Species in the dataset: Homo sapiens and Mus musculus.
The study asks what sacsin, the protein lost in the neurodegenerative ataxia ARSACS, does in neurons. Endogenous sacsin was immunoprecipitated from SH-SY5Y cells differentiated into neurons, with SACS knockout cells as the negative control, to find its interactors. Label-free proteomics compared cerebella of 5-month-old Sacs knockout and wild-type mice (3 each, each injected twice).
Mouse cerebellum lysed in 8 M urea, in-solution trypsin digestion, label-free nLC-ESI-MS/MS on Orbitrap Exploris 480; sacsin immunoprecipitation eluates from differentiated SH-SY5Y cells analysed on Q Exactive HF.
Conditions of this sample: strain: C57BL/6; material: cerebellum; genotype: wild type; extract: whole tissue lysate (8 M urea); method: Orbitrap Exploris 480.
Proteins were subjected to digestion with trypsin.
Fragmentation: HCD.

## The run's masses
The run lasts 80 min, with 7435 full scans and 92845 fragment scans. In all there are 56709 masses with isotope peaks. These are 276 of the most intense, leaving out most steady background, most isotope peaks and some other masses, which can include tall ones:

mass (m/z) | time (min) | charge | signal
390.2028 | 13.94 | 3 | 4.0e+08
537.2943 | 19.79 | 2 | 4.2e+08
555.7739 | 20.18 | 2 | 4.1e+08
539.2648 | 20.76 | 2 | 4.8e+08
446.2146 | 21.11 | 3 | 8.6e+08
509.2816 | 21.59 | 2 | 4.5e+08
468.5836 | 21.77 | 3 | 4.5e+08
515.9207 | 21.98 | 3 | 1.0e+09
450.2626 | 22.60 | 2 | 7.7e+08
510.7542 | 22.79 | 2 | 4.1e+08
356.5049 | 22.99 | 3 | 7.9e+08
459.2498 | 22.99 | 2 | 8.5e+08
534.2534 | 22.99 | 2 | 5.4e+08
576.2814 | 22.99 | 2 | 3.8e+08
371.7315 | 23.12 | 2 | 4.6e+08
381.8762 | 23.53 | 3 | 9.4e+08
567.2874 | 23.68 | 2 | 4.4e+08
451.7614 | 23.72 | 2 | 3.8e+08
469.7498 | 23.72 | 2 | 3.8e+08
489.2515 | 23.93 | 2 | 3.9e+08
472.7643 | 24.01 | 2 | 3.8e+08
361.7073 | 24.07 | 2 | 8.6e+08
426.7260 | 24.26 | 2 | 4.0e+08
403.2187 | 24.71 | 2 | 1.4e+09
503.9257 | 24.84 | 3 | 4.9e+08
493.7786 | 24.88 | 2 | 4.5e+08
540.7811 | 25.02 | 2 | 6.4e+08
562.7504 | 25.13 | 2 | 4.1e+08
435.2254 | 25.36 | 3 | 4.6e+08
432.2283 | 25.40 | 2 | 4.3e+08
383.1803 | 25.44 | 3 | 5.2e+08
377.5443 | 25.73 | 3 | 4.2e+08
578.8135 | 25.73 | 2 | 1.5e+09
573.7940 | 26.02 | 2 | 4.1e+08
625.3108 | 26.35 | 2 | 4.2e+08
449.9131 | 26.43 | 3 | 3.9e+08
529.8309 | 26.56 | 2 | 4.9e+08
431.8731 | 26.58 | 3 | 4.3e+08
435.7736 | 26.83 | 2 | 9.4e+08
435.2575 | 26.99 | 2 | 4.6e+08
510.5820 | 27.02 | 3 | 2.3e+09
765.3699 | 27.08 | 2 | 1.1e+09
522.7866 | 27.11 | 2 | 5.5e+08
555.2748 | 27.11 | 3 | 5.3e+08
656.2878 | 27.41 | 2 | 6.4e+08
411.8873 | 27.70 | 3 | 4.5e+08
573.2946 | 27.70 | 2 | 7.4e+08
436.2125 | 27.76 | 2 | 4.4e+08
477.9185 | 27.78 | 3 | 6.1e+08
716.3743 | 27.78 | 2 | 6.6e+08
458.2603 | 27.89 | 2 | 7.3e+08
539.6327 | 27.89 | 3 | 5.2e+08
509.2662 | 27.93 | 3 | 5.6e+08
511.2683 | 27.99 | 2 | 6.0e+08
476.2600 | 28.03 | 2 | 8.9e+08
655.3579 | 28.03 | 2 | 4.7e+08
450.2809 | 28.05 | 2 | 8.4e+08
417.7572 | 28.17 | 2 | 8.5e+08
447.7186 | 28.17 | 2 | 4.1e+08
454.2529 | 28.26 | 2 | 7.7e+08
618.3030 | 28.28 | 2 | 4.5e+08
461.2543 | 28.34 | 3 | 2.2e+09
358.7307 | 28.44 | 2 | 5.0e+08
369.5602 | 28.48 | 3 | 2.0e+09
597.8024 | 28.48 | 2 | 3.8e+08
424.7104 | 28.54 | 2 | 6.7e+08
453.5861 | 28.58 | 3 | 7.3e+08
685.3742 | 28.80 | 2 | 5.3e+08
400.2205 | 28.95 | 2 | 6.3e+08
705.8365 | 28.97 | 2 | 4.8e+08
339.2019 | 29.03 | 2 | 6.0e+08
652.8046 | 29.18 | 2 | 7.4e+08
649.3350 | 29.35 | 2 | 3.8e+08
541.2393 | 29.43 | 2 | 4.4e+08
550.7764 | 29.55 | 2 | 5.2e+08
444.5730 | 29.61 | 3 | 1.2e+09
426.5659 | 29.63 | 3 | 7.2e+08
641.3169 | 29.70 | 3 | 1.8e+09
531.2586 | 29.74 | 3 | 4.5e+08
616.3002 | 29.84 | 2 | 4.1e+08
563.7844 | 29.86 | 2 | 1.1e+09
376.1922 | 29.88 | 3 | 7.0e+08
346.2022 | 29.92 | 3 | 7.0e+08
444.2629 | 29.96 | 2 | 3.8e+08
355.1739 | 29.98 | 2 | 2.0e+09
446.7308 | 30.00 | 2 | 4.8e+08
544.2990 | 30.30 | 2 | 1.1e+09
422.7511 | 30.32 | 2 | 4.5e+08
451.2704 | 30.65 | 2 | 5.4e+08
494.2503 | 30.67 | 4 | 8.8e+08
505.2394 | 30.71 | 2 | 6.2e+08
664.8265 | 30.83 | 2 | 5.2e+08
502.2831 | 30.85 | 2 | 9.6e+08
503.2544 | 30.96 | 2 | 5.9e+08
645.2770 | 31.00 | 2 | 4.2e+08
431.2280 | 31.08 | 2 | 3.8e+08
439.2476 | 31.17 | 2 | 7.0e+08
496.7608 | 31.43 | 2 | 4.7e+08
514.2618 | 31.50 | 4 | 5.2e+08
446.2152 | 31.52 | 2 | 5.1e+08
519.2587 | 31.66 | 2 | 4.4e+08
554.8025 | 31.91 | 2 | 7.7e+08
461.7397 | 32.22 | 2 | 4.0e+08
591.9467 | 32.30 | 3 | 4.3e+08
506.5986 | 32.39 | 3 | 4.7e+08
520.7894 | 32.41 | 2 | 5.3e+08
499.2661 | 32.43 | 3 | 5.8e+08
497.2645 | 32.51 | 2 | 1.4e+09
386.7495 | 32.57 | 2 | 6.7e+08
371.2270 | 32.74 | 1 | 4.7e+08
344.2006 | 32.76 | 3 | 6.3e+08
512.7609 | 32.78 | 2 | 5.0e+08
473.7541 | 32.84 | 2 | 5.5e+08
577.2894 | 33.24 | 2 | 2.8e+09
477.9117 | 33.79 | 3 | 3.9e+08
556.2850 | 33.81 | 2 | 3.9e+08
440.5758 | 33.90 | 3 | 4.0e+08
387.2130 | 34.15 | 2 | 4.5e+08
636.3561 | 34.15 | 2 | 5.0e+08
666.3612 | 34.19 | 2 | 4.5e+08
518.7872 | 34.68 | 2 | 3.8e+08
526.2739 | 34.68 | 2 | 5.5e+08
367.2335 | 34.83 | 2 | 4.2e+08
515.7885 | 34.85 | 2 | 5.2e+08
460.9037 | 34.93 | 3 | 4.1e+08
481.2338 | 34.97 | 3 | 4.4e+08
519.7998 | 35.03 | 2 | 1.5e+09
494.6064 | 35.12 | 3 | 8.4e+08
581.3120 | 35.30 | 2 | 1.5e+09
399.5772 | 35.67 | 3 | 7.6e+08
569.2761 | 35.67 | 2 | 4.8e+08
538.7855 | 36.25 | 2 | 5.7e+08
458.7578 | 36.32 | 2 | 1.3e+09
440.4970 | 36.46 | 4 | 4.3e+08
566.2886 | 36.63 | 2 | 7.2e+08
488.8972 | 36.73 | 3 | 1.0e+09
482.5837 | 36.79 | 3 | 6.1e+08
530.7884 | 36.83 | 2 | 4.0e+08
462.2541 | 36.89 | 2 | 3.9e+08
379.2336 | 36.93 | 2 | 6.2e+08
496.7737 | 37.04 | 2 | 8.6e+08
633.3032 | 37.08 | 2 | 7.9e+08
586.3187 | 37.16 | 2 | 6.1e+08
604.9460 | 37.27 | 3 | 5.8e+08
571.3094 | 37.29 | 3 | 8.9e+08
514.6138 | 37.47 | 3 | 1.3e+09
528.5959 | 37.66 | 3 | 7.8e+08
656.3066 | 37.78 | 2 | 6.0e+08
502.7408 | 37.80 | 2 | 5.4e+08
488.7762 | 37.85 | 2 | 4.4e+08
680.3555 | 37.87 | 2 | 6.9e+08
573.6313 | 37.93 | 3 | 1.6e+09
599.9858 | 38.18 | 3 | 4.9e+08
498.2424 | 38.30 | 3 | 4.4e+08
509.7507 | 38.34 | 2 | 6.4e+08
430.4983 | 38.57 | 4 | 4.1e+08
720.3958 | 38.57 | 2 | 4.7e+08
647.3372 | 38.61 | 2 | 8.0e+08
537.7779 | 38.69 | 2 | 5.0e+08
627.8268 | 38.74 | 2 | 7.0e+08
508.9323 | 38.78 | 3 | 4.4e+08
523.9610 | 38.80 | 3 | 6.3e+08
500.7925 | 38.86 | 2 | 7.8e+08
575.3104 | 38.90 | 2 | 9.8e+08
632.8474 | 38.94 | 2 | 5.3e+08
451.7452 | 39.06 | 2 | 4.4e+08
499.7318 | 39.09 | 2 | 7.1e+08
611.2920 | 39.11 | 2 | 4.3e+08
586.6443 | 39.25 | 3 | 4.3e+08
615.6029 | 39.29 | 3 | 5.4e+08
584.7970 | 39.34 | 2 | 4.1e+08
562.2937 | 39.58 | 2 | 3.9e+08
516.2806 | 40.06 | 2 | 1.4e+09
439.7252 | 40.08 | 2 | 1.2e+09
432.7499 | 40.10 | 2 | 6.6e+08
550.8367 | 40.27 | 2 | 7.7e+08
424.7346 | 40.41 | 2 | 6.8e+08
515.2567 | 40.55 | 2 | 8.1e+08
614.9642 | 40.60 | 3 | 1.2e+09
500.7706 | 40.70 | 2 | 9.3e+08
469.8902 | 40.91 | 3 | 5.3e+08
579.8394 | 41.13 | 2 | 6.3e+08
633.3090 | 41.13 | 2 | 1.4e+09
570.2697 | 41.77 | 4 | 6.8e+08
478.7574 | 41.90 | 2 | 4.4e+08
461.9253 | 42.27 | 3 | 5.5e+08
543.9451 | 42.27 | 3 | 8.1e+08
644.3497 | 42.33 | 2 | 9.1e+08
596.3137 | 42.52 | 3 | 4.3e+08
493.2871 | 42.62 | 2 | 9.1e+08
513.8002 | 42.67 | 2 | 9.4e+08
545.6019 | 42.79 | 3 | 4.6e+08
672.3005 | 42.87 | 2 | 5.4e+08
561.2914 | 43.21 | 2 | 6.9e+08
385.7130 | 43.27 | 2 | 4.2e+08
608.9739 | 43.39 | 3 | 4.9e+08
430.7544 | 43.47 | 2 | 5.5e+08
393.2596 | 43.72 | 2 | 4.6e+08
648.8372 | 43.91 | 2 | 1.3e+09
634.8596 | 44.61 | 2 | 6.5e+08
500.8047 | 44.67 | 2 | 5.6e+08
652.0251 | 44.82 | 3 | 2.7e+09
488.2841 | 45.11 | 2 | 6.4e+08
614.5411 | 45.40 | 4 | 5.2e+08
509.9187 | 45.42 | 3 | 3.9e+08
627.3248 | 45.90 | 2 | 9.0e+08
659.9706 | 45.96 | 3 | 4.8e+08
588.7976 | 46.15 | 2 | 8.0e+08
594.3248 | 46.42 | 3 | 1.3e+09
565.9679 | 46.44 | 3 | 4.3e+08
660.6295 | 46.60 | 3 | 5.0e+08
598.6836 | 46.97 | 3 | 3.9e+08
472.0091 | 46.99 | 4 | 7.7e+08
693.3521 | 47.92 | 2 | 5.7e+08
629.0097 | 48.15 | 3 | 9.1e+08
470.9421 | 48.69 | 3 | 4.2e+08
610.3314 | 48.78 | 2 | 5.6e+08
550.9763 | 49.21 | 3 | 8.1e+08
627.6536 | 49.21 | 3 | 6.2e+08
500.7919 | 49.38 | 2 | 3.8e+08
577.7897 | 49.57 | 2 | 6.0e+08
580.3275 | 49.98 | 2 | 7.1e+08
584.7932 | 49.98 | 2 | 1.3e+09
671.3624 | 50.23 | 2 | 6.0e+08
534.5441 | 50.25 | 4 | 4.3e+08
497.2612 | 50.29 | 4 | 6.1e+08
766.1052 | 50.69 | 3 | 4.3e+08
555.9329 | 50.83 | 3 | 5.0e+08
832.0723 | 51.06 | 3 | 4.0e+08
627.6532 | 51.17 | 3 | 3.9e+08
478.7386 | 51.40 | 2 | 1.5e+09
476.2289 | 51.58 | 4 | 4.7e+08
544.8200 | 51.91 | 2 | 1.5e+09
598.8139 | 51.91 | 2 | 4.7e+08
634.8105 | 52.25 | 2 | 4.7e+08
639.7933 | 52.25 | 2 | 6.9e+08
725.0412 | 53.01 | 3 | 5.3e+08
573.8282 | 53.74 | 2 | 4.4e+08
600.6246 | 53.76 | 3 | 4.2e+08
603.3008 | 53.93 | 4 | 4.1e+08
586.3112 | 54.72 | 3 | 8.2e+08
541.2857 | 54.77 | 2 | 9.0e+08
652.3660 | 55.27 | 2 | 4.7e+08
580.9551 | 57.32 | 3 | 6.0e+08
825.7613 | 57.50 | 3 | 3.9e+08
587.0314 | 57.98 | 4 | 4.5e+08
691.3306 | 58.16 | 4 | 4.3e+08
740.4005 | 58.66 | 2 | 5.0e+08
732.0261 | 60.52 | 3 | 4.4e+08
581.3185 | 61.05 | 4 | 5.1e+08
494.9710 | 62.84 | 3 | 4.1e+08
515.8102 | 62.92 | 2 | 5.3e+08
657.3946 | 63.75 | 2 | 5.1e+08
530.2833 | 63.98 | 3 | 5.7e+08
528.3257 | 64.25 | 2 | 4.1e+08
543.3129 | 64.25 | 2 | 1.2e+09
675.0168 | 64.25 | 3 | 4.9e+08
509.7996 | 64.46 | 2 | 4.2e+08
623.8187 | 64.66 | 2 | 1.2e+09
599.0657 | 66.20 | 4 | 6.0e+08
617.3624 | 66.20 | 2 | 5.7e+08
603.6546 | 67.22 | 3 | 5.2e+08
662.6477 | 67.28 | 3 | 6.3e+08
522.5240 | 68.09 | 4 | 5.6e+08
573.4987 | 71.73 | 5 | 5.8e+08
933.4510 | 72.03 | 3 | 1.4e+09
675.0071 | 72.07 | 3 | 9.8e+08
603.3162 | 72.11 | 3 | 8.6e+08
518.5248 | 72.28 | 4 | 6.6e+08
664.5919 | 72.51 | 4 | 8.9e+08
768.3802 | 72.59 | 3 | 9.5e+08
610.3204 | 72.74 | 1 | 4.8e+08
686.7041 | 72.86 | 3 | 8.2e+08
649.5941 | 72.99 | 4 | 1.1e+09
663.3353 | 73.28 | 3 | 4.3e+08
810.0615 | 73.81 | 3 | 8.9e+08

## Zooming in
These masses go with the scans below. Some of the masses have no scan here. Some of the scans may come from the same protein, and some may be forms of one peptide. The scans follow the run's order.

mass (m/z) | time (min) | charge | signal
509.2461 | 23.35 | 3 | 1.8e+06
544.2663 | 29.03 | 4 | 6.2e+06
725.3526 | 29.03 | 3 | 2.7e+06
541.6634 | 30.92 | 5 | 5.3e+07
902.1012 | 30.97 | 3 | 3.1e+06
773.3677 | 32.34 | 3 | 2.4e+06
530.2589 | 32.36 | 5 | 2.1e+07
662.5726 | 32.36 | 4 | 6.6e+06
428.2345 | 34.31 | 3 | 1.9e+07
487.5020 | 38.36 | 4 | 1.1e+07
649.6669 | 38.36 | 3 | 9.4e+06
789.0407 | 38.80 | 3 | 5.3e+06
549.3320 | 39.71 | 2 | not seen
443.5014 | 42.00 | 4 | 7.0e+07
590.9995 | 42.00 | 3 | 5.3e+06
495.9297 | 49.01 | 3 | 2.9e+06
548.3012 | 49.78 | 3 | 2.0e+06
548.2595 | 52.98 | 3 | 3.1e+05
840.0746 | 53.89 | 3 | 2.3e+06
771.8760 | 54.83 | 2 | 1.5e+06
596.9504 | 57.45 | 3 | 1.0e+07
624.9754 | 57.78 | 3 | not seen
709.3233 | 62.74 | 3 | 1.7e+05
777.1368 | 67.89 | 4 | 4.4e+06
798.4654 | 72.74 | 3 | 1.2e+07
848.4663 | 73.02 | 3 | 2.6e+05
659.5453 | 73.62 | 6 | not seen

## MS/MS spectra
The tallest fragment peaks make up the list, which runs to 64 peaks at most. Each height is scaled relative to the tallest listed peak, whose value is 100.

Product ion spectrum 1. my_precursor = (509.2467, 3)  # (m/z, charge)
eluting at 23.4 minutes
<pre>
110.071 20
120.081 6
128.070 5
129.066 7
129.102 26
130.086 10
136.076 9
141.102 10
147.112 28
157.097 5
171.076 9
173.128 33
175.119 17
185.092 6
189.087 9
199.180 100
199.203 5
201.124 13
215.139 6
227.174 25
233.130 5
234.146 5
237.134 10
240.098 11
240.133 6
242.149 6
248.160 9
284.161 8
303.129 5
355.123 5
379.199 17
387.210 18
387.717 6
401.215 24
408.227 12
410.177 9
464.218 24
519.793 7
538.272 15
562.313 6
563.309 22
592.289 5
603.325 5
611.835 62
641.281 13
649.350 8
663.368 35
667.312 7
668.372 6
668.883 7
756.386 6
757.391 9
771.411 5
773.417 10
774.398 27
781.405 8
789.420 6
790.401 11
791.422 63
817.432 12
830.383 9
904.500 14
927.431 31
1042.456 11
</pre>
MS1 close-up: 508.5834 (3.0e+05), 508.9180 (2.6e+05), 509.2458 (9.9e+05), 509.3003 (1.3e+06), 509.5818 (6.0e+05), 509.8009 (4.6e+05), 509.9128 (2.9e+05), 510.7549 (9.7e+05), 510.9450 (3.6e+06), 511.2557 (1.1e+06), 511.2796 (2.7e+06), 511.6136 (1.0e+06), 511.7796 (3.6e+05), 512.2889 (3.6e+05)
Peptide candidates:
  LIEQDPYEHPER [very high, 99%]
Matched peaks:
a2: 199.180
y7: 927.431
b2: 227.174
y7²⁺: 464.218
y3: 401.215
immonium H: 110.071
y1: 175.119
y4: 538.272
y10-H2O²⁺: 641.281
y8: 1042.456
immonium Y: 136.076
y6: 830.383
y5: 667.312

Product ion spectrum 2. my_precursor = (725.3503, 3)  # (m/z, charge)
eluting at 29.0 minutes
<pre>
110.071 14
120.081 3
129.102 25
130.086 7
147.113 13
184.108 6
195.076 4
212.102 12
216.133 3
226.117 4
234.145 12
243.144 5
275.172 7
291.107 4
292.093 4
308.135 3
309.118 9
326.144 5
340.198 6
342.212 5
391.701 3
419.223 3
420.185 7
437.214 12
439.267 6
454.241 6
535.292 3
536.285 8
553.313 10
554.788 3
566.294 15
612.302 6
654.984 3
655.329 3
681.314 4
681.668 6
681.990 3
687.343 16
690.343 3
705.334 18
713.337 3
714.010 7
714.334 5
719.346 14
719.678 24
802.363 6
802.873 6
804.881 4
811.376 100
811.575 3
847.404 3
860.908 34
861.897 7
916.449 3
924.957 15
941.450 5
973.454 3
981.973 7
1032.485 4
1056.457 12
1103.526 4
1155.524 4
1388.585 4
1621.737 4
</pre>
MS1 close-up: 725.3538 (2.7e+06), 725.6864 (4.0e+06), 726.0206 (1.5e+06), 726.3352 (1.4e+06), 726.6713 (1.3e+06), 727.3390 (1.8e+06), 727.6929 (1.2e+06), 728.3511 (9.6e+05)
Peptide candidates:
  NPNKVPDGEDRSALDFGQSK [very high, 99%]
Matched peaks:
y15²⁺: 811.376
y16²⁺: 860.908
y1-H2O: 129.102
precursor-NH3³⁺: 719.678
y13²⁺: 705.334
y5: 566.294
y17²⁺: 924.957
precursor-H2O³⁺: 719.346
y1: 147.113
b2: 212.102
y2: 234.145
b4-NH3: 437.214
b5: 553.313
b3-NH3: 309.118
b5-NH3: 536.285
y18²⁺: 981.973
FGQS internal: 420.185
y1-NH3: 130.086
y11²⁺: 612.302
PNK internal: 340.198
PNKV internal: 439.267
a2: 184.108
b4: 454.241
y15-H2O²⁺: 802.363
NK internal: 243.144
b3: 326.144
NKV internal: 342.212
b15²⁺: 804.881
b2-NH3: 195.076
y15: 1621.737
y6: 681.314
y4: 419.223
b5-H2O: 535.292
y17-NH3²⁺: 916.449
y18³⁺: 654.984
y18-NH3²⁺: 973.454
y2-H2O: 216.133
y10²⁺: 554.788
b3-H2O: 308.135
immonium F: 120.081

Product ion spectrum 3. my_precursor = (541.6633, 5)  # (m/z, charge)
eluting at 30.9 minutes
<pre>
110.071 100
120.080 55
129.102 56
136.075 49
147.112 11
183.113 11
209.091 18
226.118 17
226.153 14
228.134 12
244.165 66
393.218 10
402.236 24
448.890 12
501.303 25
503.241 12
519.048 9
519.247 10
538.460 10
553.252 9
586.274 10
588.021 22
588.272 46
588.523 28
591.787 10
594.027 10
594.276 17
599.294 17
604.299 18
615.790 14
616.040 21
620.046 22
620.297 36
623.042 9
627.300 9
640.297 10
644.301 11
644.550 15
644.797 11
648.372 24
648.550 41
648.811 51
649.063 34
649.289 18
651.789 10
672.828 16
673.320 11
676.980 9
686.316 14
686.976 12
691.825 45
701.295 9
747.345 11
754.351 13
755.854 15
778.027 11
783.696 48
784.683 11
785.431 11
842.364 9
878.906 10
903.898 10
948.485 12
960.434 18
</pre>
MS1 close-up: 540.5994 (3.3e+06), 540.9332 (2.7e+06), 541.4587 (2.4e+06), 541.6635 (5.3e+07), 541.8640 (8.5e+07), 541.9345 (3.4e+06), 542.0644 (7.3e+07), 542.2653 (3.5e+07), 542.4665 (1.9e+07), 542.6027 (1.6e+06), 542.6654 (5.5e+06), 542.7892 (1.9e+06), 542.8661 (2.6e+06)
Peptide candidates:
  INKPRAEDSGEYHC[Carbamidomethyl]VYHFVSAPK [very high, 99%]
Matched peaks:
immonium H: 110.071
y2: 244.165
y1-H2O: 129.102
immonium F: 120.080
immonium Y: 136.075
y20³⁺: 783.696
y5: 501.303
y6: 648.372
y4: 402.236
y10²⁺: 604.299
b16²⁺: 960.434
b11²⁺: 599.294
y15³⁺: 594.276
y11²⁺: 672.828
b17³⁺: 686.316
y2-H2O: 226.153
y12²⁺: 754.351
b2: 228.134
y12³⁺: 503.241
y11³⁺: 448.890
y8: 948.485
y1: 147.112
y7: 785.431
b15²⁺: 878.906
b15³⁺: 586.274
y22⁵⁺ iso1: 519.247
y7²⁺: 393.218
b14³⁺: 553.252
y22⁵⁺: 519.048

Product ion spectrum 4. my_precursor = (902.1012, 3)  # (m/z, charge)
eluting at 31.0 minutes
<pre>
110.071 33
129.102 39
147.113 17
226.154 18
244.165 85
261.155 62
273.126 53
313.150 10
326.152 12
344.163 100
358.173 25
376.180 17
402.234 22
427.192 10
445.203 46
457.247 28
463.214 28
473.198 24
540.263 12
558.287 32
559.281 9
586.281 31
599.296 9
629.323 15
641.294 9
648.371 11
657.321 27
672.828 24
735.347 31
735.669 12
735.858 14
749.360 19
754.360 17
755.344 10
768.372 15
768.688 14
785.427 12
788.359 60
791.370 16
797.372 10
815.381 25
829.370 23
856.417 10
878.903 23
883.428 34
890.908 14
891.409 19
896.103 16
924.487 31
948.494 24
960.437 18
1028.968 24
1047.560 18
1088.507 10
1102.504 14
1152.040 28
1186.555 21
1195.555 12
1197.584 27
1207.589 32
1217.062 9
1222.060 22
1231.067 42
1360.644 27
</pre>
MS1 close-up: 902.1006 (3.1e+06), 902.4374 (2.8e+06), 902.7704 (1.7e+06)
The same neutral mass as scan 3, in a different charge state and at about the same time. Recurring here: scan 3's y1, y2, y4, y6, y7, y8, y11²⁺ and y12²⁺.
Peptide candidates:
  INKPRAEDSGEYHC[Carbamidomethyl]VYHFVSAPK [very high, 99%]
Matched peaks:
y2: 244.165
b21²⁺: 1231.067
y1-H2O: 129.102
immonium H: 110.071
y10: 1207.589
b8: 924.487
b19²⁺: 1152.040
b11: 1197.584
b12: 1360.644
y8: 948.494
y11²⁺: 672.828
b17²⁺: 1028.968
b14²⁺: 829.370
b15²⁺: 878.903
b21-H2O²⁺: 1222.060
y4: 402.234
b20-H2O²⁺: 1186.555
b13²⁺: 749.360
y15²⁺ iso1: 891.409
b16²⁺: 960.437
y9: 1047.560
y2-H2O: 226.154
y12²⁺: 754.360
y1: 147.113
precursor-H2O³⁺: 896.103
y15²⁺: 890.908
b18²⁺: 1102.504
y7: 785.427
b20²⁺: 1195.555
y6: 648.371
b11²⁺: 599.296

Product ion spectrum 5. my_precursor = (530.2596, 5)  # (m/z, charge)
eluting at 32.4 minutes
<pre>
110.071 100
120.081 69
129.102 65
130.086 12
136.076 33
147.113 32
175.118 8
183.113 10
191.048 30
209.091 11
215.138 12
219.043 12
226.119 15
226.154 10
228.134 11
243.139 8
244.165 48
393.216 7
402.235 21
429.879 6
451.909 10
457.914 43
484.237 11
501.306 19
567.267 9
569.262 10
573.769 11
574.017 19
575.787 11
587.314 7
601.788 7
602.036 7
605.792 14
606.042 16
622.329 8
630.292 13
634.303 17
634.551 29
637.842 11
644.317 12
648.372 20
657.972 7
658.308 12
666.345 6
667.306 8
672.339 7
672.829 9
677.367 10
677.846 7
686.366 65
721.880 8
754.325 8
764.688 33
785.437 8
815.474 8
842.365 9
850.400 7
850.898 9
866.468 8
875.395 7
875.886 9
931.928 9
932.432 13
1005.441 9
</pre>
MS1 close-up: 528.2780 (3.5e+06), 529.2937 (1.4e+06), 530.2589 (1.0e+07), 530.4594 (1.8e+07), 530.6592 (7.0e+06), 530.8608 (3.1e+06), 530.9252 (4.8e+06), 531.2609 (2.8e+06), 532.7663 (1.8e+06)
Against scan 3, the neutral mass is about 57.02 Da lighter. Recurring here: that scan's b2, y1, y2, y4, y5, y6, y7 and y7²⁺. Shifted by that mass, divided by the ion's charge: that scan's b15²⁺ to 850.400, b15³⁺ to 567.267, b16²⁺ to 931.928, b17³⁺ to 667.306, y10²⁺ to 575.787.
Peptide candidates:
  INKPRAEDSGEYHCVYHFVSAPK [very high, 99%]
Matched peaks:
immonium H: 110.071
immonium F: 120.081
y1-H2O: 129.102
y2: 244.165
immonium Y: 136.076
y20³⁺: 764.688
y1: 147.113
y4: 402.235
y6: 648.372
y5: 501.306
b16²⁺ iso1: 932.432
y11²⁺: 644.317
y1-NH3: 130.086
b2: 228.134
y10²⁺: 575.787
y12³⁺: 484.237
y2-H2O: 226.154
b16²⁺: 931.928
b15³⁺: 567.267
b15²⁺ iso1: 850.898
b17³⁺: 667.306
y7: 785.437
b15²⁺: 850.400
y7²⁺: 393.216
y11³⁺: 429.879

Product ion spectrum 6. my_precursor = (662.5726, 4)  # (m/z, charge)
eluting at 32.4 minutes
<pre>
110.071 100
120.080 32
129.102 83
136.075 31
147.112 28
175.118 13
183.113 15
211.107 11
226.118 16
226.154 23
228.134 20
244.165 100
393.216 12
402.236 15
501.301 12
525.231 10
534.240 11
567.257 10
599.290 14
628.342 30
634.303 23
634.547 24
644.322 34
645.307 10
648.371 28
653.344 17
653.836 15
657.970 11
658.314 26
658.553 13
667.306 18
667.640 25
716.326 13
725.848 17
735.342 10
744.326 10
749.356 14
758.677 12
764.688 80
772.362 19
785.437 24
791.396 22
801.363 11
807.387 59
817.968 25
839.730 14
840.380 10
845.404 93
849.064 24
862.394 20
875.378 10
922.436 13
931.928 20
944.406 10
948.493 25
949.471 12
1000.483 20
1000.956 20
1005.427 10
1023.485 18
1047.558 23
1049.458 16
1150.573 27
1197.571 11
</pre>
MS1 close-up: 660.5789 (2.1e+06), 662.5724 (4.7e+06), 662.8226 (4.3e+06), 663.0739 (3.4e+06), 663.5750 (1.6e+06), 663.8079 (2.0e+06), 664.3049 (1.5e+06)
The same neutral mass as scan 5, in a different charge state and at about the same time. The peaks in common include that scan's y2, y4, y5, y6, y7, y7²⁺, y11²⁺ and y20³⁺.
Peptide candidates:
  INKPRAEDSGEYHCVYHFVSAPK [very high, 99%]
Matched peaks:
immonium H: 110.071
y2: 244.165
y22³⁺: 845.404
y1-H2O: 129.102
y20³⁺: 764.688
y21³⁺: 807.387
y11²⁺: 644.322
immonium F: 120.080
immonium Y: 136.075
y6: 648.371
y1: 147.112
y10: 1150.573
precursor-NH3⁴⁺: 658.314
y8: 948.493
b17³⁺ iso1: 667.640
y7: 785.437
y22⁴⁺: 634.303
y9: 1047.558
y2-H2O: 226.154
b16²⁺: 931.928
y15²⁺: 862.394
b2: 228.134
b17³⁺: 667.306
y12²⁺: 725.848
y4: 402.236
b13²⁺: 749.356
b11²⁺: 599.290
b18³⁺: 716.326
y5: 501.301
y7²⁺: 393.216
b2-NH3: 211.107
b14³⁺: 534.240
b11: 1197.571
b15³⁺: 567.257

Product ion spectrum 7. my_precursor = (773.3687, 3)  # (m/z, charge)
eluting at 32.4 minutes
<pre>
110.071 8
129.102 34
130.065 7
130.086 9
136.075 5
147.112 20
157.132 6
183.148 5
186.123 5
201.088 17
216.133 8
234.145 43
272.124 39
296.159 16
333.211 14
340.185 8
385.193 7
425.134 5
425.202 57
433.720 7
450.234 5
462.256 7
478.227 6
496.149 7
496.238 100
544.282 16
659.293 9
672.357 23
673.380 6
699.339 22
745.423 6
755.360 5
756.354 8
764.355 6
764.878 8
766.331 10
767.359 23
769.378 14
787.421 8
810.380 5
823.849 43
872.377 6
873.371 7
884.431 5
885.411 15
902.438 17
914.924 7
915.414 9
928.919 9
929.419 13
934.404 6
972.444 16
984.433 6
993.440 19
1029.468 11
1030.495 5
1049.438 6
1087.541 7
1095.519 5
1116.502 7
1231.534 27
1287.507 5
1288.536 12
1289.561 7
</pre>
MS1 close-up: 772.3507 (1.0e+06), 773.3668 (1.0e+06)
Peptide candidates:
  ALQRDDWSGSDGKDDPIEVSK [very high, 99%]
Matched peaks:
b15²⁺: 823.849
y2: 234.145
y1-H2O: 129.102
b11: 1231.534
precursor-H2O³⁺: 767.359
b6: 699.339
y1: 147.112
b18²⁺: 993.440
y8: 902.438
b3-NH3: 296.159
b8: 972.444
y10²⁺: 544.282
b7: 885.411
y3: 333.211
b17²⁺ iso1: 929.419
b12: 1288.536
b9: 1029.468
b14²⁺: 766.331
y1-NH3: 130.086
b17²⁺: 928.919
PIE internal: 340.185
y2-H2O: 216.133
y7: 787.421
b10: 1116.502
y10: 1087.541
y4: 462.256
a2: 157.132
b16²⁺: 872.377
b18-H2O²⁺: 984.433
y8-H2O: 884.431
y15²⁺: 810.380
GK internal: 186.123

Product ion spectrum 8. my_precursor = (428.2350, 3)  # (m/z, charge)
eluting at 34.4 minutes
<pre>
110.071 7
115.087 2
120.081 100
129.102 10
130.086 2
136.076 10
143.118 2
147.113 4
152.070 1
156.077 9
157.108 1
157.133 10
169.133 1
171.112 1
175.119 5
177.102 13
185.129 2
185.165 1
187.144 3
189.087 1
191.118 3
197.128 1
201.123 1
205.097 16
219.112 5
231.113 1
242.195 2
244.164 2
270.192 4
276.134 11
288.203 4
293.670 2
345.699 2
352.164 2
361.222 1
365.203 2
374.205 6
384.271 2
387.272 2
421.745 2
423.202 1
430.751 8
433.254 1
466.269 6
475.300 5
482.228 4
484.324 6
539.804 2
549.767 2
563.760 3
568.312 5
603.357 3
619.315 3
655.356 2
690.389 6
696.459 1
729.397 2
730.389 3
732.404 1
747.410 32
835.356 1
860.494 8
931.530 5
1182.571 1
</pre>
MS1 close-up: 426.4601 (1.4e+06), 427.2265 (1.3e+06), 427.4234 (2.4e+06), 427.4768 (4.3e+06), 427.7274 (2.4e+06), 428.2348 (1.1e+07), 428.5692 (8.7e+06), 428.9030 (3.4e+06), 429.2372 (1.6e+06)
Peptide candidates:
  FGFAIGSQTARK [very high, 99%]
Matched peaks:
immonium F: 120.081
y7: 747.410
b2: 205.097
a2: 177.102
GFA internal: 276.134
y1-H2O: 129.102
AI-CO internal: 157.133
y8: 860.494
y8²⁺: 430.751
y9²⁺: 466.269
y7²⁺: 374.205
y6: 690.389
y4: 475.300
FA internal: 219.112
y9: 931.530
y11²⁺: 568.312
y1: 147.113
FA-CO internal: 191.118
y5: 603.357
y7-NH3: 730.389
b3: 352.164
AI internal: 185.129
y1-NH3: 130.086
y10²⁺: 539.804
y7-H2O: 729.397
y8-H2O²⁺: 421.745
y6²⁺: 345.699
y7-H2O²⁺: 365.203
IG-CO internal: 143.118
y5-NH3²⁺: 293.670
b4: 423.202
IG internal: 171.112

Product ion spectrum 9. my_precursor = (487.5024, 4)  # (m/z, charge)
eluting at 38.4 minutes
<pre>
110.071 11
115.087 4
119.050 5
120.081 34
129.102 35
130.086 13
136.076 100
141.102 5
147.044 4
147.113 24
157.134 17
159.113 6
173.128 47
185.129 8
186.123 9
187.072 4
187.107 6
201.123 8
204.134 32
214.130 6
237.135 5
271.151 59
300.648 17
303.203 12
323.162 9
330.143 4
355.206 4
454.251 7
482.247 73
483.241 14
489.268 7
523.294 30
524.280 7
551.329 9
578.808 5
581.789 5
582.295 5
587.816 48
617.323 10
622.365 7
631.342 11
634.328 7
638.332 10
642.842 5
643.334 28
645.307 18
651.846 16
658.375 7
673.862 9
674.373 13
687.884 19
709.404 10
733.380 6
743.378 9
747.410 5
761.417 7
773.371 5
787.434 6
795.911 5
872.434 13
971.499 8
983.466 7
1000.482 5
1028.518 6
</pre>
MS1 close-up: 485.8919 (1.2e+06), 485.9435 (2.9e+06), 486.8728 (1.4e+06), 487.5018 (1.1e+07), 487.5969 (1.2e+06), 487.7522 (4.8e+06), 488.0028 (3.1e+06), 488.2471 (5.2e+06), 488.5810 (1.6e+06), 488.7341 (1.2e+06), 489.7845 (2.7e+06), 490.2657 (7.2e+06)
Peptide candidates:
  RGGPNYQEGLRVMGEVGK [very high, 99%]
Matched peaks:
immonium Y: 136.076
b5: 482.247
b3: 271.151
y11²⁺: 587.816
y1-H2O: 129.102
y2: 204.134
y10²⁺: 523.294
y12-NH3²⁺: 643.334
y1: 147.113
b6: 645.307
y12²⁺: 651.846
precursor-NH3⁴⁺: 483.241
b16²⁺: 872.434
y1-NH3: 130.086
y3: 303.203
y2-H2O: 186.123
b6²⁺: 323.162
y5: 489.268
a5: 454.251
y13²⁺: 733.380
b2: 214.130
y2-NH3: 187.107
y12-H2O²⁺: 642.842
y11-H2O²⁺: 578.808
b7: 773.371
EG internal: 187.072

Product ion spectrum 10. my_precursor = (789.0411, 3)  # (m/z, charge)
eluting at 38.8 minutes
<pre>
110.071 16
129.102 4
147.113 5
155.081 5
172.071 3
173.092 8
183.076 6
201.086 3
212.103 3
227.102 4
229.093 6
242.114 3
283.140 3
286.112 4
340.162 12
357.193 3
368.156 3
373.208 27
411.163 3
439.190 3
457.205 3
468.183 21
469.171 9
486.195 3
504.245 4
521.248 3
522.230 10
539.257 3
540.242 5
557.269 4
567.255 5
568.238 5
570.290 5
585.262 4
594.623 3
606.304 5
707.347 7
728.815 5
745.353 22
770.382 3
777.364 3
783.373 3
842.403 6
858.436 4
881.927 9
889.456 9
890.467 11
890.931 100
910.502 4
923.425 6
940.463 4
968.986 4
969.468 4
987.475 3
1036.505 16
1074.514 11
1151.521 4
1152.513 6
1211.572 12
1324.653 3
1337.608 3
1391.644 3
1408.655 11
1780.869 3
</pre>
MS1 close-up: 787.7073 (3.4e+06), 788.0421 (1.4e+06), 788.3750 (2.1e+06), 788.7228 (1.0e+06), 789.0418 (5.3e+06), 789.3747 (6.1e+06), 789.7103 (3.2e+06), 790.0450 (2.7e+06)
Peptide candidates:
  EAGGNGVPGSSQLHSELPGSMPEK [very high, 99%]
Matched peaks:
y17²⁺: 890.931
y3: 373.208
y7: 745.353
b6-H2O: 468.183
immonium H: 110.071
y11: 1211.572
y10: 1074.514
y17-H2O²⁺: 881.927
b6-NH3: 469.171
a2: 173.092
b2-H2O: 183.076
y16²⁺: 842.403
GGN internal: 229.093
y1: 147.113
b7-H2O: 567.255
b7-NH3: 568.238
PGSSQL internal: 570.290
PG internal: 155.081
y8: 858.436
a7: 557.269
y9-H2O: 969.468
y19²⁺: 968.986
y1-H2O: 129.102
PE internal: 227.102
GGNG internal: 286.112
y4: 504.245
y18²⁺: 940.463
b7: 585.262
y17: 1780.869
GN internal: 172.071
b2: 201.086
b5-H2O: 411.163
precursor-NH3³⁺: 783.373
y9: 987.475
y12: 1324.653
y14²⁺: 770.382
PGSSQ internal: 457.205
b6: 486.195
PGS internal: 242.114

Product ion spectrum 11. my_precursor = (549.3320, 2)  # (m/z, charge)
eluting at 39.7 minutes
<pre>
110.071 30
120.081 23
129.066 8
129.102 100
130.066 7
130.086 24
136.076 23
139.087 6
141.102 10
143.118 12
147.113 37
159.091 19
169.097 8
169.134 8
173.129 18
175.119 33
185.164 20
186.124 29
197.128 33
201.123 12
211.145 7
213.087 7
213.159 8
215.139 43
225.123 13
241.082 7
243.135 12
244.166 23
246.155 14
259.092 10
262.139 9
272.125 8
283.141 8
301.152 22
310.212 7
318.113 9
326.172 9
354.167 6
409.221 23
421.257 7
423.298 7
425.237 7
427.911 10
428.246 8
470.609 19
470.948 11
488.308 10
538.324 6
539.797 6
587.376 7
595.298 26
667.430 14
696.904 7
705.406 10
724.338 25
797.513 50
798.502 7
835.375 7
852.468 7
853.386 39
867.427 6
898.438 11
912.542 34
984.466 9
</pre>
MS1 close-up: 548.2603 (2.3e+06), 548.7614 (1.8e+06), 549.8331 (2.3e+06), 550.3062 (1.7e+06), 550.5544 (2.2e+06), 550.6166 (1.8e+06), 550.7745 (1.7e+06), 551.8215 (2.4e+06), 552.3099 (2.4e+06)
Peptide candidates:
  GKDPLVLLDK [very high, 99%]
Matched peaks:
y1-H2O: 129.102
y7: 797.513
y1: 147.113
y8: 912.542
b2: 186.124
y1-NH3: 130.086
b3: 301.152
y4: 488.308
y2: 262.139
DPL internal: 326.172
b2-NH3: 169.097
b3-H2O: 283.141
PLV internal: 310.212
PLVL internal: 423.298
DPLV internal: 425.237
y5: 587.376

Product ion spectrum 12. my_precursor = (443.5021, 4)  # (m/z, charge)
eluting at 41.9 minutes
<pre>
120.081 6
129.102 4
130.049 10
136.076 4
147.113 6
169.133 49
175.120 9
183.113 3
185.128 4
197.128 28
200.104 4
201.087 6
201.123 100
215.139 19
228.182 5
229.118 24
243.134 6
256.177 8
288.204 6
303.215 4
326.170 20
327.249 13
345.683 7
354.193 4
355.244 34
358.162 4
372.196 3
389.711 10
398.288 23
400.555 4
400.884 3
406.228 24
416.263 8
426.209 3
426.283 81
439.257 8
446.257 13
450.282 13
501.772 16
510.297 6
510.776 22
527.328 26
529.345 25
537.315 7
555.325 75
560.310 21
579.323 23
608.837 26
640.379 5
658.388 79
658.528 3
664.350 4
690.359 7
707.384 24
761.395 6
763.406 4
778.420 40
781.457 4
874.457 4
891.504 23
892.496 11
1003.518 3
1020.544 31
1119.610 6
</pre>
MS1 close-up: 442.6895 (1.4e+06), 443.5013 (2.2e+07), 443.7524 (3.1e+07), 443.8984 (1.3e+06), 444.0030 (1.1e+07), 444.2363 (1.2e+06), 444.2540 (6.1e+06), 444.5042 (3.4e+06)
Peptide candidates:
  RVVAEPVELAQEFRK [very high, 99%]
Matched peaks:
VE-CO internal: 201.123
b4: 426.283
b5: 555.325
PV-CO internal: 169.133
y6: 778.420
b3: 355.244
y8: 1020.544
PV internal: 197.128
y10²⁺: 608.837
a5: 527.328
VE internal: 229.118
y5: 707.384
y10³⁺: 406.228
a4: 398.288
y4: 579.323
y7: 891.504
y8²⁺: 510.776
y9²⁺: 560.310
EPV internal: 326.170
EL-CO internal: 215.139
y8-H2O²⁺: 501.772
a3: 327.249
y7²⁺: 446.257
y3: 450.282
y6²⁺: 389.711
PVEL internal: 439.257
b2: 256.177
b5-H2O: 537.315
y5-NH3²⁺: 345.683
y5-NH3: 690.359
b2-NH3²⁺: 120.081
AE internal: 201.087
y1: 147.113
EL internal: 243.134
y9: 1119.610
y6-NH3: 761.395
a2: 228.182
y11-H2O²⁺: 664.350
y5²⁺: 354.193
AQ internal: 200.104
y1-H2O: 129.102
LA internal: 185.128
y2: 303.215
y8-NH3: 1003.518

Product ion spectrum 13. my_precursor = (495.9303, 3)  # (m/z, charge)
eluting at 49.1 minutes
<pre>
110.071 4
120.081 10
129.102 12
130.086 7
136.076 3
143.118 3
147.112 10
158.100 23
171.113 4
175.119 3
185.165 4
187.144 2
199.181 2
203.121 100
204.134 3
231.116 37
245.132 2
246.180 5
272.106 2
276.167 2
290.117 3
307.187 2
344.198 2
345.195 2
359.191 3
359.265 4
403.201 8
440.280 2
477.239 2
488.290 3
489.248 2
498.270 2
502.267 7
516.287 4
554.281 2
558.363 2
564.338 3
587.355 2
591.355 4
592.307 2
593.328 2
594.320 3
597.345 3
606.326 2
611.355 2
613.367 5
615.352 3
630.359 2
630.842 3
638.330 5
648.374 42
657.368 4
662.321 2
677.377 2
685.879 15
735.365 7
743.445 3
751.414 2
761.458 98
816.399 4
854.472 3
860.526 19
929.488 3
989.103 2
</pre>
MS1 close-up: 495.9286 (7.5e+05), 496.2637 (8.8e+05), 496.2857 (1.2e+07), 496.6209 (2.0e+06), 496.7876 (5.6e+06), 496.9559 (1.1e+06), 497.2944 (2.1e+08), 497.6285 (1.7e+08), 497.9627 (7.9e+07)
Peptide candidates:
  KFQSFIESC[Carbamidomethyl]LVK [high, 90%]
Matched peaks:
y1-H2O: 129.102
y1: 147.112
immonium F: 120.081
y6: 735.365
y1-NH3: 130.086
y4-NH3: 502.267
y2: 246.180
b5: 638.330
y3: 359.265
y5: 606.326
y8²⁺: 498.270
b2: 276.167
b6: 751.414

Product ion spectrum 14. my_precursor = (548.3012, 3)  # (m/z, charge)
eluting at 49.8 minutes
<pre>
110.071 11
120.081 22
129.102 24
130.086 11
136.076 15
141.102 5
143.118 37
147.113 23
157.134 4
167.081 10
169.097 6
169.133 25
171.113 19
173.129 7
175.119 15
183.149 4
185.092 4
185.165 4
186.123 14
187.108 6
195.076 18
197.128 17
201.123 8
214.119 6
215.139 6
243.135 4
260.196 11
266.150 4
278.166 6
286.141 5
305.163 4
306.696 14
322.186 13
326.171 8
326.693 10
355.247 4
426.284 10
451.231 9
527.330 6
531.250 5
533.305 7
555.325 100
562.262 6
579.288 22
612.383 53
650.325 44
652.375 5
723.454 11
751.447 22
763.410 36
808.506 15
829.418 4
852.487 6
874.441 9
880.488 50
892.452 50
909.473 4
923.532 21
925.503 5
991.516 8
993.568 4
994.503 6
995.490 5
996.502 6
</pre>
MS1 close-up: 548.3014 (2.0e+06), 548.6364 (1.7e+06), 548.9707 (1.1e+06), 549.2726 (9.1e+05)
Compared with scan 12, this peptide measures about 128.10 Da lighter. The peaks in common include that scan's b3, b4 and b5. Moved by the same mass: scan 12's y2 to 175.119 (y1 here), y3 to 322.186 (y2 here), y4 to 451.231 (y3 here), y5 to 579.288 (y4 here), y6 to 650.325 (y5 here).
Peptide candidates:
  RVVAEPVELAQEFR [very high, 99%]
Matched peaks:
b5: 555.325
b8: 880.488
y7: 892.452
y5: 650.325
VA-CO internal: 143.118
y6: 763.410
PV-CO internal: 169.133
b7: 751.447
b2-NH3²⁺: 120.081
y4: 579.288
VA internal: 171.113
PV internal: 197.128
y1: 175.119
y2: 322.186
a7: 723.454
b6²⁺: 326.693
b4: 426.284
y3: 451.231
y7-H2O: 874.441
EPV internal: 326.171
y8: 991.516
a5: 527.330
EL-CO internal: 215.139
b5²⁺: 278.166
y4-NH3: 562.262
b6: 652.375
EL internal: 243.135
b3: 355.247
y2-NH3: 305.163
b9: 993.568

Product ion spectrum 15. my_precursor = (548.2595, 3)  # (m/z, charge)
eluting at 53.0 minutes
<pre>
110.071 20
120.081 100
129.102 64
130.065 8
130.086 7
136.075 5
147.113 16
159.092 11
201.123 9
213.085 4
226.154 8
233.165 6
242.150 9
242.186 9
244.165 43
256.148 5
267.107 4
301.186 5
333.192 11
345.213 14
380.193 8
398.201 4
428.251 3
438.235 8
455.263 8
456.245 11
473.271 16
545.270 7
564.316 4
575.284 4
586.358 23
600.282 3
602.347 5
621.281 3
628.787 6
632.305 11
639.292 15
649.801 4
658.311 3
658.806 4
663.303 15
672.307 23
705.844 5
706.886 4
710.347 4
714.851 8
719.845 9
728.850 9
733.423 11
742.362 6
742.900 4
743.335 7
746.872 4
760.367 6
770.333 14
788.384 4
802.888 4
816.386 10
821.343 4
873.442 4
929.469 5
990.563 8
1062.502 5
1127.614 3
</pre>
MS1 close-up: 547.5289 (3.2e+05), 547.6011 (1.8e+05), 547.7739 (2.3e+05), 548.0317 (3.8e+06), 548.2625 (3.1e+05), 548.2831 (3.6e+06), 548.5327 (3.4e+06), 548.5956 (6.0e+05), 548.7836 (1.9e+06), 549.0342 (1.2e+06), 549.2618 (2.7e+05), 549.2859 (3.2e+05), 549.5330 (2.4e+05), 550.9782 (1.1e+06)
Peptide candidates:
  EHIMQMLQSPDWK [very high, 99%]
Matched peaks:
y1-H2O: 129.102
immonium H: 110.071
y1: 147.113
b5: 639.292
b6: 770.333
immonium W: 159.092
y5: 632.305
y2: 333.192
b3: 380.193
y1-NH3: 130.086
y4: 545.270
y6-NH3: 743.335
y6: 760.367
b2: 267.107
y7: 873.442
b5-H2O: 621.281
Likely also present: LKGEM[Oxidation]MDLQHGSLFLQTPK (4+, m/z 548.03): b2 242.186, y2 244.165, y3 345.213, b4 428.251, y4 473.271, b5 575.284, y5 586.358, y6 733.423, y9 990.563, b9 1062.502, y10 1127.614

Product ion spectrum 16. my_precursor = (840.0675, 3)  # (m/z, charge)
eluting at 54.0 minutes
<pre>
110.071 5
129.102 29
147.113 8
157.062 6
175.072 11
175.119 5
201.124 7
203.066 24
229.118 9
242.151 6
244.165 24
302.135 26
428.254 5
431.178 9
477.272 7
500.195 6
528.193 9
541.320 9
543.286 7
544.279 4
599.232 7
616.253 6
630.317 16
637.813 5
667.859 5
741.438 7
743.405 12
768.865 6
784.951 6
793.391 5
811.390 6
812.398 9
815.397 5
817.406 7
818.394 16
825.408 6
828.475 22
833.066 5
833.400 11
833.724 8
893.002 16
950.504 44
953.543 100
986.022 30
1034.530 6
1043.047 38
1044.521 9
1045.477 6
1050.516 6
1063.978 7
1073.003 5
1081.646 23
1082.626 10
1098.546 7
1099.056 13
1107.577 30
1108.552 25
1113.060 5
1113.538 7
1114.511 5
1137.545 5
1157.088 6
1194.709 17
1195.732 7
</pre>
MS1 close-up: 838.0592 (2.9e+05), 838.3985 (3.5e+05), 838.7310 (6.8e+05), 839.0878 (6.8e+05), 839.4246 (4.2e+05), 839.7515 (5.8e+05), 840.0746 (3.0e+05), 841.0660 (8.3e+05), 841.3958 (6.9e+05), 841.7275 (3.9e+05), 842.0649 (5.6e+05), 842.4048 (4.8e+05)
Peptide candidates: unassigned
Several fragments fit a peptide of similar m/z: SDVENADESSSSILKPLISPAAER (3+, m/z 839.09): y1 175.119, b2 203.066, b3 302.135, b4 431.178, y5 543.286, b6 616.253, y6 630.317, y7 743.405, y9 953.543

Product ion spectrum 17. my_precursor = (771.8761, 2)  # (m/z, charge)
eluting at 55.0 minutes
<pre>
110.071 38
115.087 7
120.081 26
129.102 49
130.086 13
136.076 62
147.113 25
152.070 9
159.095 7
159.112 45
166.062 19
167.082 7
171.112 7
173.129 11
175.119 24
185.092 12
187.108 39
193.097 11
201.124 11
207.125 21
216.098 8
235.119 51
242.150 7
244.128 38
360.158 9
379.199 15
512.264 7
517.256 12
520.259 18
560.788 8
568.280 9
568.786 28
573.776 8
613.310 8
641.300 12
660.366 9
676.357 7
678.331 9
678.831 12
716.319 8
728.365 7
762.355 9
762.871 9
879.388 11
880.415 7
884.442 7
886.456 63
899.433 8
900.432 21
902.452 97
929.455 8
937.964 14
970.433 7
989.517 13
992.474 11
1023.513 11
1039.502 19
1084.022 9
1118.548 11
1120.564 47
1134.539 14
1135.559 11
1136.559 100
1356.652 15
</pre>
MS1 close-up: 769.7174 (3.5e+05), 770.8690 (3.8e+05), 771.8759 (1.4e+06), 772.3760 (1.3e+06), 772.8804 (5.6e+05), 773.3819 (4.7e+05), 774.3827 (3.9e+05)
Peptide candidates:
  SVGYPHPEW[Oxidation]IWR [very low, 35%]
  SVGYPHPEWIW[Oxidation]R [very low, 35%]
  SVGYPHP[Oxidation]EWIWR [very low, 5%]
Matched peaks under the best match:
y8: 1136.559
y6: 902.452
immonium Y: 136.076
PH internal: 235.119
a2: 159.112
b2: 187.108
immonium H: 110.071
b3: 244.128
y8²⁺: 568.786
y1: 175.119
PH-CO internal: 207.125
y7: 1039.502
y7²⁺: 520.259
y10: 1356.652
b6: 641.300
y10²⁺: 678.831
y8-H2O: 1118.548
precursor-H2O²⁺: 762.871
a6: 613.310
immonium W: 159.095
y11²⁺: 728.365
y4: 676.357
y6-H2O: 884.442

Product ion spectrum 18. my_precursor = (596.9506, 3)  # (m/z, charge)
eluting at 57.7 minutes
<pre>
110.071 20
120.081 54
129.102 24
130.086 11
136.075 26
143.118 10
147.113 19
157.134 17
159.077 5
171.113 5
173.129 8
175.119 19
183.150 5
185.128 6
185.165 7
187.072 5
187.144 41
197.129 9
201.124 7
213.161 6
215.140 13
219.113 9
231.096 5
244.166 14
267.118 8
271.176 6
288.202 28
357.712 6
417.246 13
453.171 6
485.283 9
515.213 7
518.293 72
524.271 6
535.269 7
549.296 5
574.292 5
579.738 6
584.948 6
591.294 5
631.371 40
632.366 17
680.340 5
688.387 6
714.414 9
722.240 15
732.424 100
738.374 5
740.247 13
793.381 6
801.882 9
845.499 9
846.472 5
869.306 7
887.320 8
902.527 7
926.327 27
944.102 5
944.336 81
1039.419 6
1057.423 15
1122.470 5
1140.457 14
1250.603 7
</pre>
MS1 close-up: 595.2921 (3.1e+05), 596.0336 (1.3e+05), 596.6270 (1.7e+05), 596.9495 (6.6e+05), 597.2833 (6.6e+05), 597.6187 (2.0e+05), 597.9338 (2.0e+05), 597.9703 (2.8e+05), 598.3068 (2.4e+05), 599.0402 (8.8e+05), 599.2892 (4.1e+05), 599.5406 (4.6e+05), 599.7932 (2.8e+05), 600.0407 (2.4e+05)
Peptide candidates: not identified

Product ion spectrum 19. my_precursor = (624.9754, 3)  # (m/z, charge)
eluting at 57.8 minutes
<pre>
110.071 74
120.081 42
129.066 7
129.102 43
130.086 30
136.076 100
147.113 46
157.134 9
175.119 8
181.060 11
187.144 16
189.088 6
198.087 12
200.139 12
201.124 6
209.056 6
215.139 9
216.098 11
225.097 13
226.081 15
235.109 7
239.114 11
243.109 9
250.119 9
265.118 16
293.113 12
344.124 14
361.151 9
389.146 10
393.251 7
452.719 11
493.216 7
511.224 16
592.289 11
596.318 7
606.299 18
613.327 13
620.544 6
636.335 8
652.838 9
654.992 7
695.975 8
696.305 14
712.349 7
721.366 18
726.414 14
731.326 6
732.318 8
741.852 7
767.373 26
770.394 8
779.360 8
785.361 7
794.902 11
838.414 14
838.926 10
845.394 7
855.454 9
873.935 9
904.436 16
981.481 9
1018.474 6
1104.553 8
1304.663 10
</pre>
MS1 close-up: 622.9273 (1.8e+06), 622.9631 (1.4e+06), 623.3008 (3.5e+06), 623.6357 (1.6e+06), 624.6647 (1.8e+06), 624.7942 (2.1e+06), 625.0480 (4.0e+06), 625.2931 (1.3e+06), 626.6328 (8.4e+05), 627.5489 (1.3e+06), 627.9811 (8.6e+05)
Peptide candidates:
  DIRDLLEEDELQEQK [high, 90%]
Matched peaks:
y1: 147.113
y1-H2O: 129.102
y1-NH3: 130.086
b6: 726.414
b5: 613.327
b7: 855.454
y8: 1018.474
a2: 201.124

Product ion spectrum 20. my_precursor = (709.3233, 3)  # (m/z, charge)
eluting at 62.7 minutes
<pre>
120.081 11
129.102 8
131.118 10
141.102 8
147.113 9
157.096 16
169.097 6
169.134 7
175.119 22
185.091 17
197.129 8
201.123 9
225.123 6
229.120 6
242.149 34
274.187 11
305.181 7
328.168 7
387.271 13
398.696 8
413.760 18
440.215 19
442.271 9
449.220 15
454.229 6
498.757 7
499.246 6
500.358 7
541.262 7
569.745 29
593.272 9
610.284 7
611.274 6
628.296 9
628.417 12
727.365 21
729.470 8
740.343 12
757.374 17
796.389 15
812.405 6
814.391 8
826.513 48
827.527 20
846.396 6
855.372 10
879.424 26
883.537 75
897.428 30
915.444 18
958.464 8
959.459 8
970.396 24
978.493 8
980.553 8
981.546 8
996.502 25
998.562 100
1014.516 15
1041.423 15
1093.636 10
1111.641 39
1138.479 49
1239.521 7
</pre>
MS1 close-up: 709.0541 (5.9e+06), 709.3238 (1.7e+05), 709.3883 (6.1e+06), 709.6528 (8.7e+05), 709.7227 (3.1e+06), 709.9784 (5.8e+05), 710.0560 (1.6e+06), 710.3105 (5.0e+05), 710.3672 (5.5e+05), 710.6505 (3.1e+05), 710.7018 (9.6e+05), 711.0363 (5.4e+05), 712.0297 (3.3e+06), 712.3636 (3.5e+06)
Peptide candidates:
  LQMPVLGM[Oxidation]TPADDFC[Carbamidomethyl]QGTK via the M+1 peak [low, 45%]
  LQM[Oxidation]PVLGMTPADDFC[Carbamidomethyl]QGTK via the M+1 peak [very low, 30%]
  LQMP[Oxidation]VLGMTPADDFC[Carbamidomethyl]QGTK via the M+1 peak [very low, 5%]
  LQ[Deamidated]MPVLGM[Oxidation]TPADDFC[Carbamidomethyl]QGTK [very low, 5%]
Matched peaks under the best match:
y10: 1138.479
b2: 242.149
y10²⁺: 569.745
y8: 970.396
y9: 1041.423
y6: 740.343
immonium F: 120.081
y7: 855.372
y5: 593.272
y1: 147.113
y1-H2O: 129.102
MPV internal: 328.168
y11: 1239.521
y3: 305.181
b2-NH3: 225.123
y11-H2O²⁺: 611.274

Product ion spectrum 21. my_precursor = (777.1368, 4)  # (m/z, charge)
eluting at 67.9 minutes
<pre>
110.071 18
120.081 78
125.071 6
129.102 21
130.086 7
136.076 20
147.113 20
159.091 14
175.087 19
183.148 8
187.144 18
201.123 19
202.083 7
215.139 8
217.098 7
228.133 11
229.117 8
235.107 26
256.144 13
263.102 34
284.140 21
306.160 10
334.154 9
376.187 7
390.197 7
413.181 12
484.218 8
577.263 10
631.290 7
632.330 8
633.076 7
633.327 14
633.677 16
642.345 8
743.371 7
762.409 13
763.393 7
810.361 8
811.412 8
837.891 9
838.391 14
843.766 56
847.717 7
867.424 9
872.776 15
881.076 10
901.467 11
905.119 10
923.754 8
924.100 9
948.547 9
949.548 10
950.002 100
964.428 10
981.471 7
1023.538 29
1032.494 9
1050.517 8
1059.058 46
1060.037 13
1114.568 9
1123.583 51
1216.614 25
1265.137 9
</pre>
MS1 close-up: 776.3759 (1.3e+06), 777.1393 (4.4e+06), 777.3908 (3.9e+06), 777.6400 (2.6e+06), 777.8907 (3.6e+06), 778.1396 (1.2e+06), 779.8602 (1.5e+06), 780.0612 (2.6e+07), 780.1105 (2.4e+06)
Peptide candidates:
  FDLNSPWEAFPAYRQPPESLKLEAGDK [very high, 99%]
Matched peaks:
y17²⁺: 950.002
immonium F: 120.081
y22³⁺: 843.766
y20²⁺: 1123.583
y19²⁺: 1059.058
b2: 263.102
y18²⁺: 1023.538
a2: 235.107
y21²⁺: 1216.614
PW internal: 284.140
y1-H2O: 129.102
y1: 147.113
immonium Y: 136.076
SL internal: 201.123
y17³⁺: 633.677
y23³⁺: 872.776
immonium W: 159.091
PW-CO internal: 256.144
PWE internal: 413.181
y16²⁺: 901.467
LN internal: 228.133
b5: 577.263
y22²⁺: 1265.137
y20-H2O²⁺: 1114.568
y21³⁺: 811.412
PWEA internal: 484.218
y12²⁺: 642.345
DL internal: 229.117
y6: 632.330
PWEAF internal: 631.290
y1-NH3: 130.086
b3: 376.187
NS internal: 202.083
y4: 390.197

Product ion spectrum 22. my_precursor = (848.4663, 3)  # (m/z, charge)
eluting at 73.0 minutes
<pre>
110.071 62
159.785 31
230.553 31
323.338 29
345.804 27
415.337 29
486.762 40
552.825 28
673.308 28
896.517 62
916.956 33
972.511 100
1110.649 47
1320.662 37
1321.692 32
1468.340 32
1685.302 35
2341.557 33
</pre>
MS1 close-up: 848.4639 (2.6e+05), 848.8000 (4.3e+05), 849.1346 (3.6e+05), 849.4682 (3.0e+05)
Peptide candidates:
  RSELLSPLLTLGQYPWAASLAEK [low, 60%]
Matched peaks:
y9: 972.511
b8: 896.517
b10: 1110.649
y9²⁺: 486.762
y12: 1320.662

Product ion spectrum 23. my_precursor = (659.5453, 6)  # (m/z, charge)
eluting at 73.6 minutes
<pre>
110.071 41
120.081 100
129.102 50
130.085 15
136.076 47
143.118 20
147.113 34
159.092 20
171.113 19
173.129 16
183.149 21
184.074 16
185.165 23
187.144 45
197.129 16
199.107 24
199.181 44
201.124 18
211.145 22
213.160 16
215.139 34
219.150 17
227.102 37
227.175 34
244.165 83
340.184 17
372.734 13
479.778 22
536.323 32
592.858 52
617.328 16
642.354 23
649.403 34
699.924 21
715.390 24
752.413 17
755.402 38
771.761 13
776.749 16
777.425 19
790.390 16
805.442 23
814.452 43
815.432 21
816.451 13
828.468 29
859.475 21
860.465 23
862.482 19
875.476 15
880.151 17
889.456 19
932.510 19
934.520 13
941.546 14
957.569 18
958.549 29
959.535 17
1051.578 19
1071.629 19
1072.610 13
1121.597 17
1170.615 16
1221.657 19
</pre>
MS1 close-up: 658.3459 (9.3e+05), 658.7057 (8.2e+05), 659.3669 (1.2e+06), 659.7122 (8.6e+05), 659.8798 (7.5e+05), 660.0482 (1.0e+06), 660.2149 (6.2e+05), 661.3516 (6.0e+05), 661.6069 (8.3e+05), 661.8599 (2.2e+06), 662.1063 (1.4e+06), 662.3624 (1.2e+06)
Peptide candidates:
  IPEPALIFRDEIDLLALHQAGQLTLILVDHHILPK [high, 90%]
Matched peaks:
immonium F: 120.081
y2: 244.165
y10²⁺: 592.858
y1-H2O: 129.102
LT-CO internal: 187.144
LI-CO internal: 199.181
b22³⁺: 814.452
immonium H: 110.071
b13²⁺: 755.402
PE internal: 227.102
y1: 147.113
y11²⁺: 649.403
LI internal: 227.175
LT internal: 215.139
y9²⁺: 536.323
y8: 958.549
PE-CO internal: 199.107
LV-CO internal: 185.165
y8²⁺: 479.778
b2: 211.145
y12²⁺: 699.924
y7: 859.475
a2: 183.149
y9: 1071.629
b3: 340.184
LT-H2O internal: 197.129
LV internal: 213.160
y1-NH3: 130.085
b21³⁺: 771.761
y6²⁺: 372.734

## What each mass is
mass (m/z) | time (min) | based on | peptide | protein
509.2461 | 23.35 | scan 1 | LIEQDPYEHPER | Ptpn23
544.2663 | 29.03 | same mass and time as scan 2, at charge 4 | NPNKVPDGEDRSALDFGQSK | Rtn3
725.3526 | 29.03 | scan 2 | NPNKVPDGEDRSALDFGQSK | Rtn3
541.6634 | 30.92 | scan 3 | INKPRAEDSGEYHC[Carbamidomethyl]VYHFVSAPK | Nptn
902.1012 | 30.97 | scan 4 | INKPRAEDSGEYHC[Carbamidomethyl]VYHFVSAPK | Nptn
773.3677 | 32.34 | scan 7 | ALQRDDWSGSDGKDDPIEVSK | Nup133
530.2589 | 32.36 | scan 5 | INKPRAEDSGEYHCVYHFVSAPK | Nptn
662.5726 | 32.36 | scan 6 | INKPRAEDSGEYHCVYHFVSAPK | Nptn
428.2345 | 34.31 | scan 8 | FGFAIGSQTARK | Pcnp
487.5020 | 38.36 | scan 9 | RGGPNYQEGLRVMGEVGK | Acly
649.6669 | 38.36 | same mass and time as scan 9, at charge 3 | RGGPNYQEGLRVMGEVGK | Acly
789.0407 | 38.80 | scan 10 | EAGGNGVPGSSQLHSELPGSMPEK | Rtn3
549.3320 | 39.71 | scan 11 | GKDPLVLLDK | Rtn3
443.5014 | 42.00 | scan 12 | RVVAEPVELAQEFRK | Ndufs3
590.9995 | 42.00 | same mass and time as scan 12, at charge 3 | RVVAEPVELAQEFRK | Ndufs3
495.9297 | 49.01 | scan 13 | KFQSFIESC[Carbamidomethyl]LVK | Tnik
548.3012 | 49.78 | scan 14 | RVVAEPVELAQEFR | Ndufs3
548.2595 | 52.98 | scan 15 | EHIMQMLQSPDWK | Ranbp6
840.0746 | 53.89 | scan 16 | not assigned | -
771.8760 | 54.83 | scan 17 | SVGYPHPEW[Oxidation]IWR (only a guess) | Nptn, if the peptide is right
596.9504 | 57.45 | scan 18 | not assigned | -
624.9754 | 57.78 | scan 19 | DIRDLLEEDELQEQK | Ptpn23
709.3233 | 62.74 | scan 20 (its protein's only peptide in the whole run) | LQMPVLGM[Oxidation]TPADDFC[Carbamidomethyl]QGTK via the M+1 peak (modification uncertain) | DPYSL4 (rests on one peptide)
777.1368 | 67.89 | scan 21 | FDLNSPWEAFPAYRQPPESLKLEAGDK | Ndufs3
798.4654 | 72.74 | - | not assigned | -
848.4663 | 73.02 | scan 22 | RSELLSPLLTLGQYPWAASLAEK (uncertain) | Nup133, if the peptide is right
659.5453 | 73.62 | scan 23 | IPEPALIFRDEIDLLALHQAGQLTLILVDHHILPK | Prune1

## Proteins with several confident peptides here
- Scans 1 and 19: 2 peptides of Tyrosine-protein phosphatase non-receptor type 23 (Ptpn23, Q6PB44). These scans cover residues 458-472 and 1215-1226 of its 1692 residues.
- Scans 2, 10 and 11: 3 peptides of Reticulon-3 (Rtn3, Q9ES97). These scans cover residues 118-127, 188-207 and 410-433 of its 964 residues.
- Scans 12, 14 and 21: 3 peptides of NADH dehydrogenase [ubiquinone] iron-sulfur protein 3, mitochondrial (Ndufs3, Q9DCT2). These scans cover residues 217-258 of its 263 residues.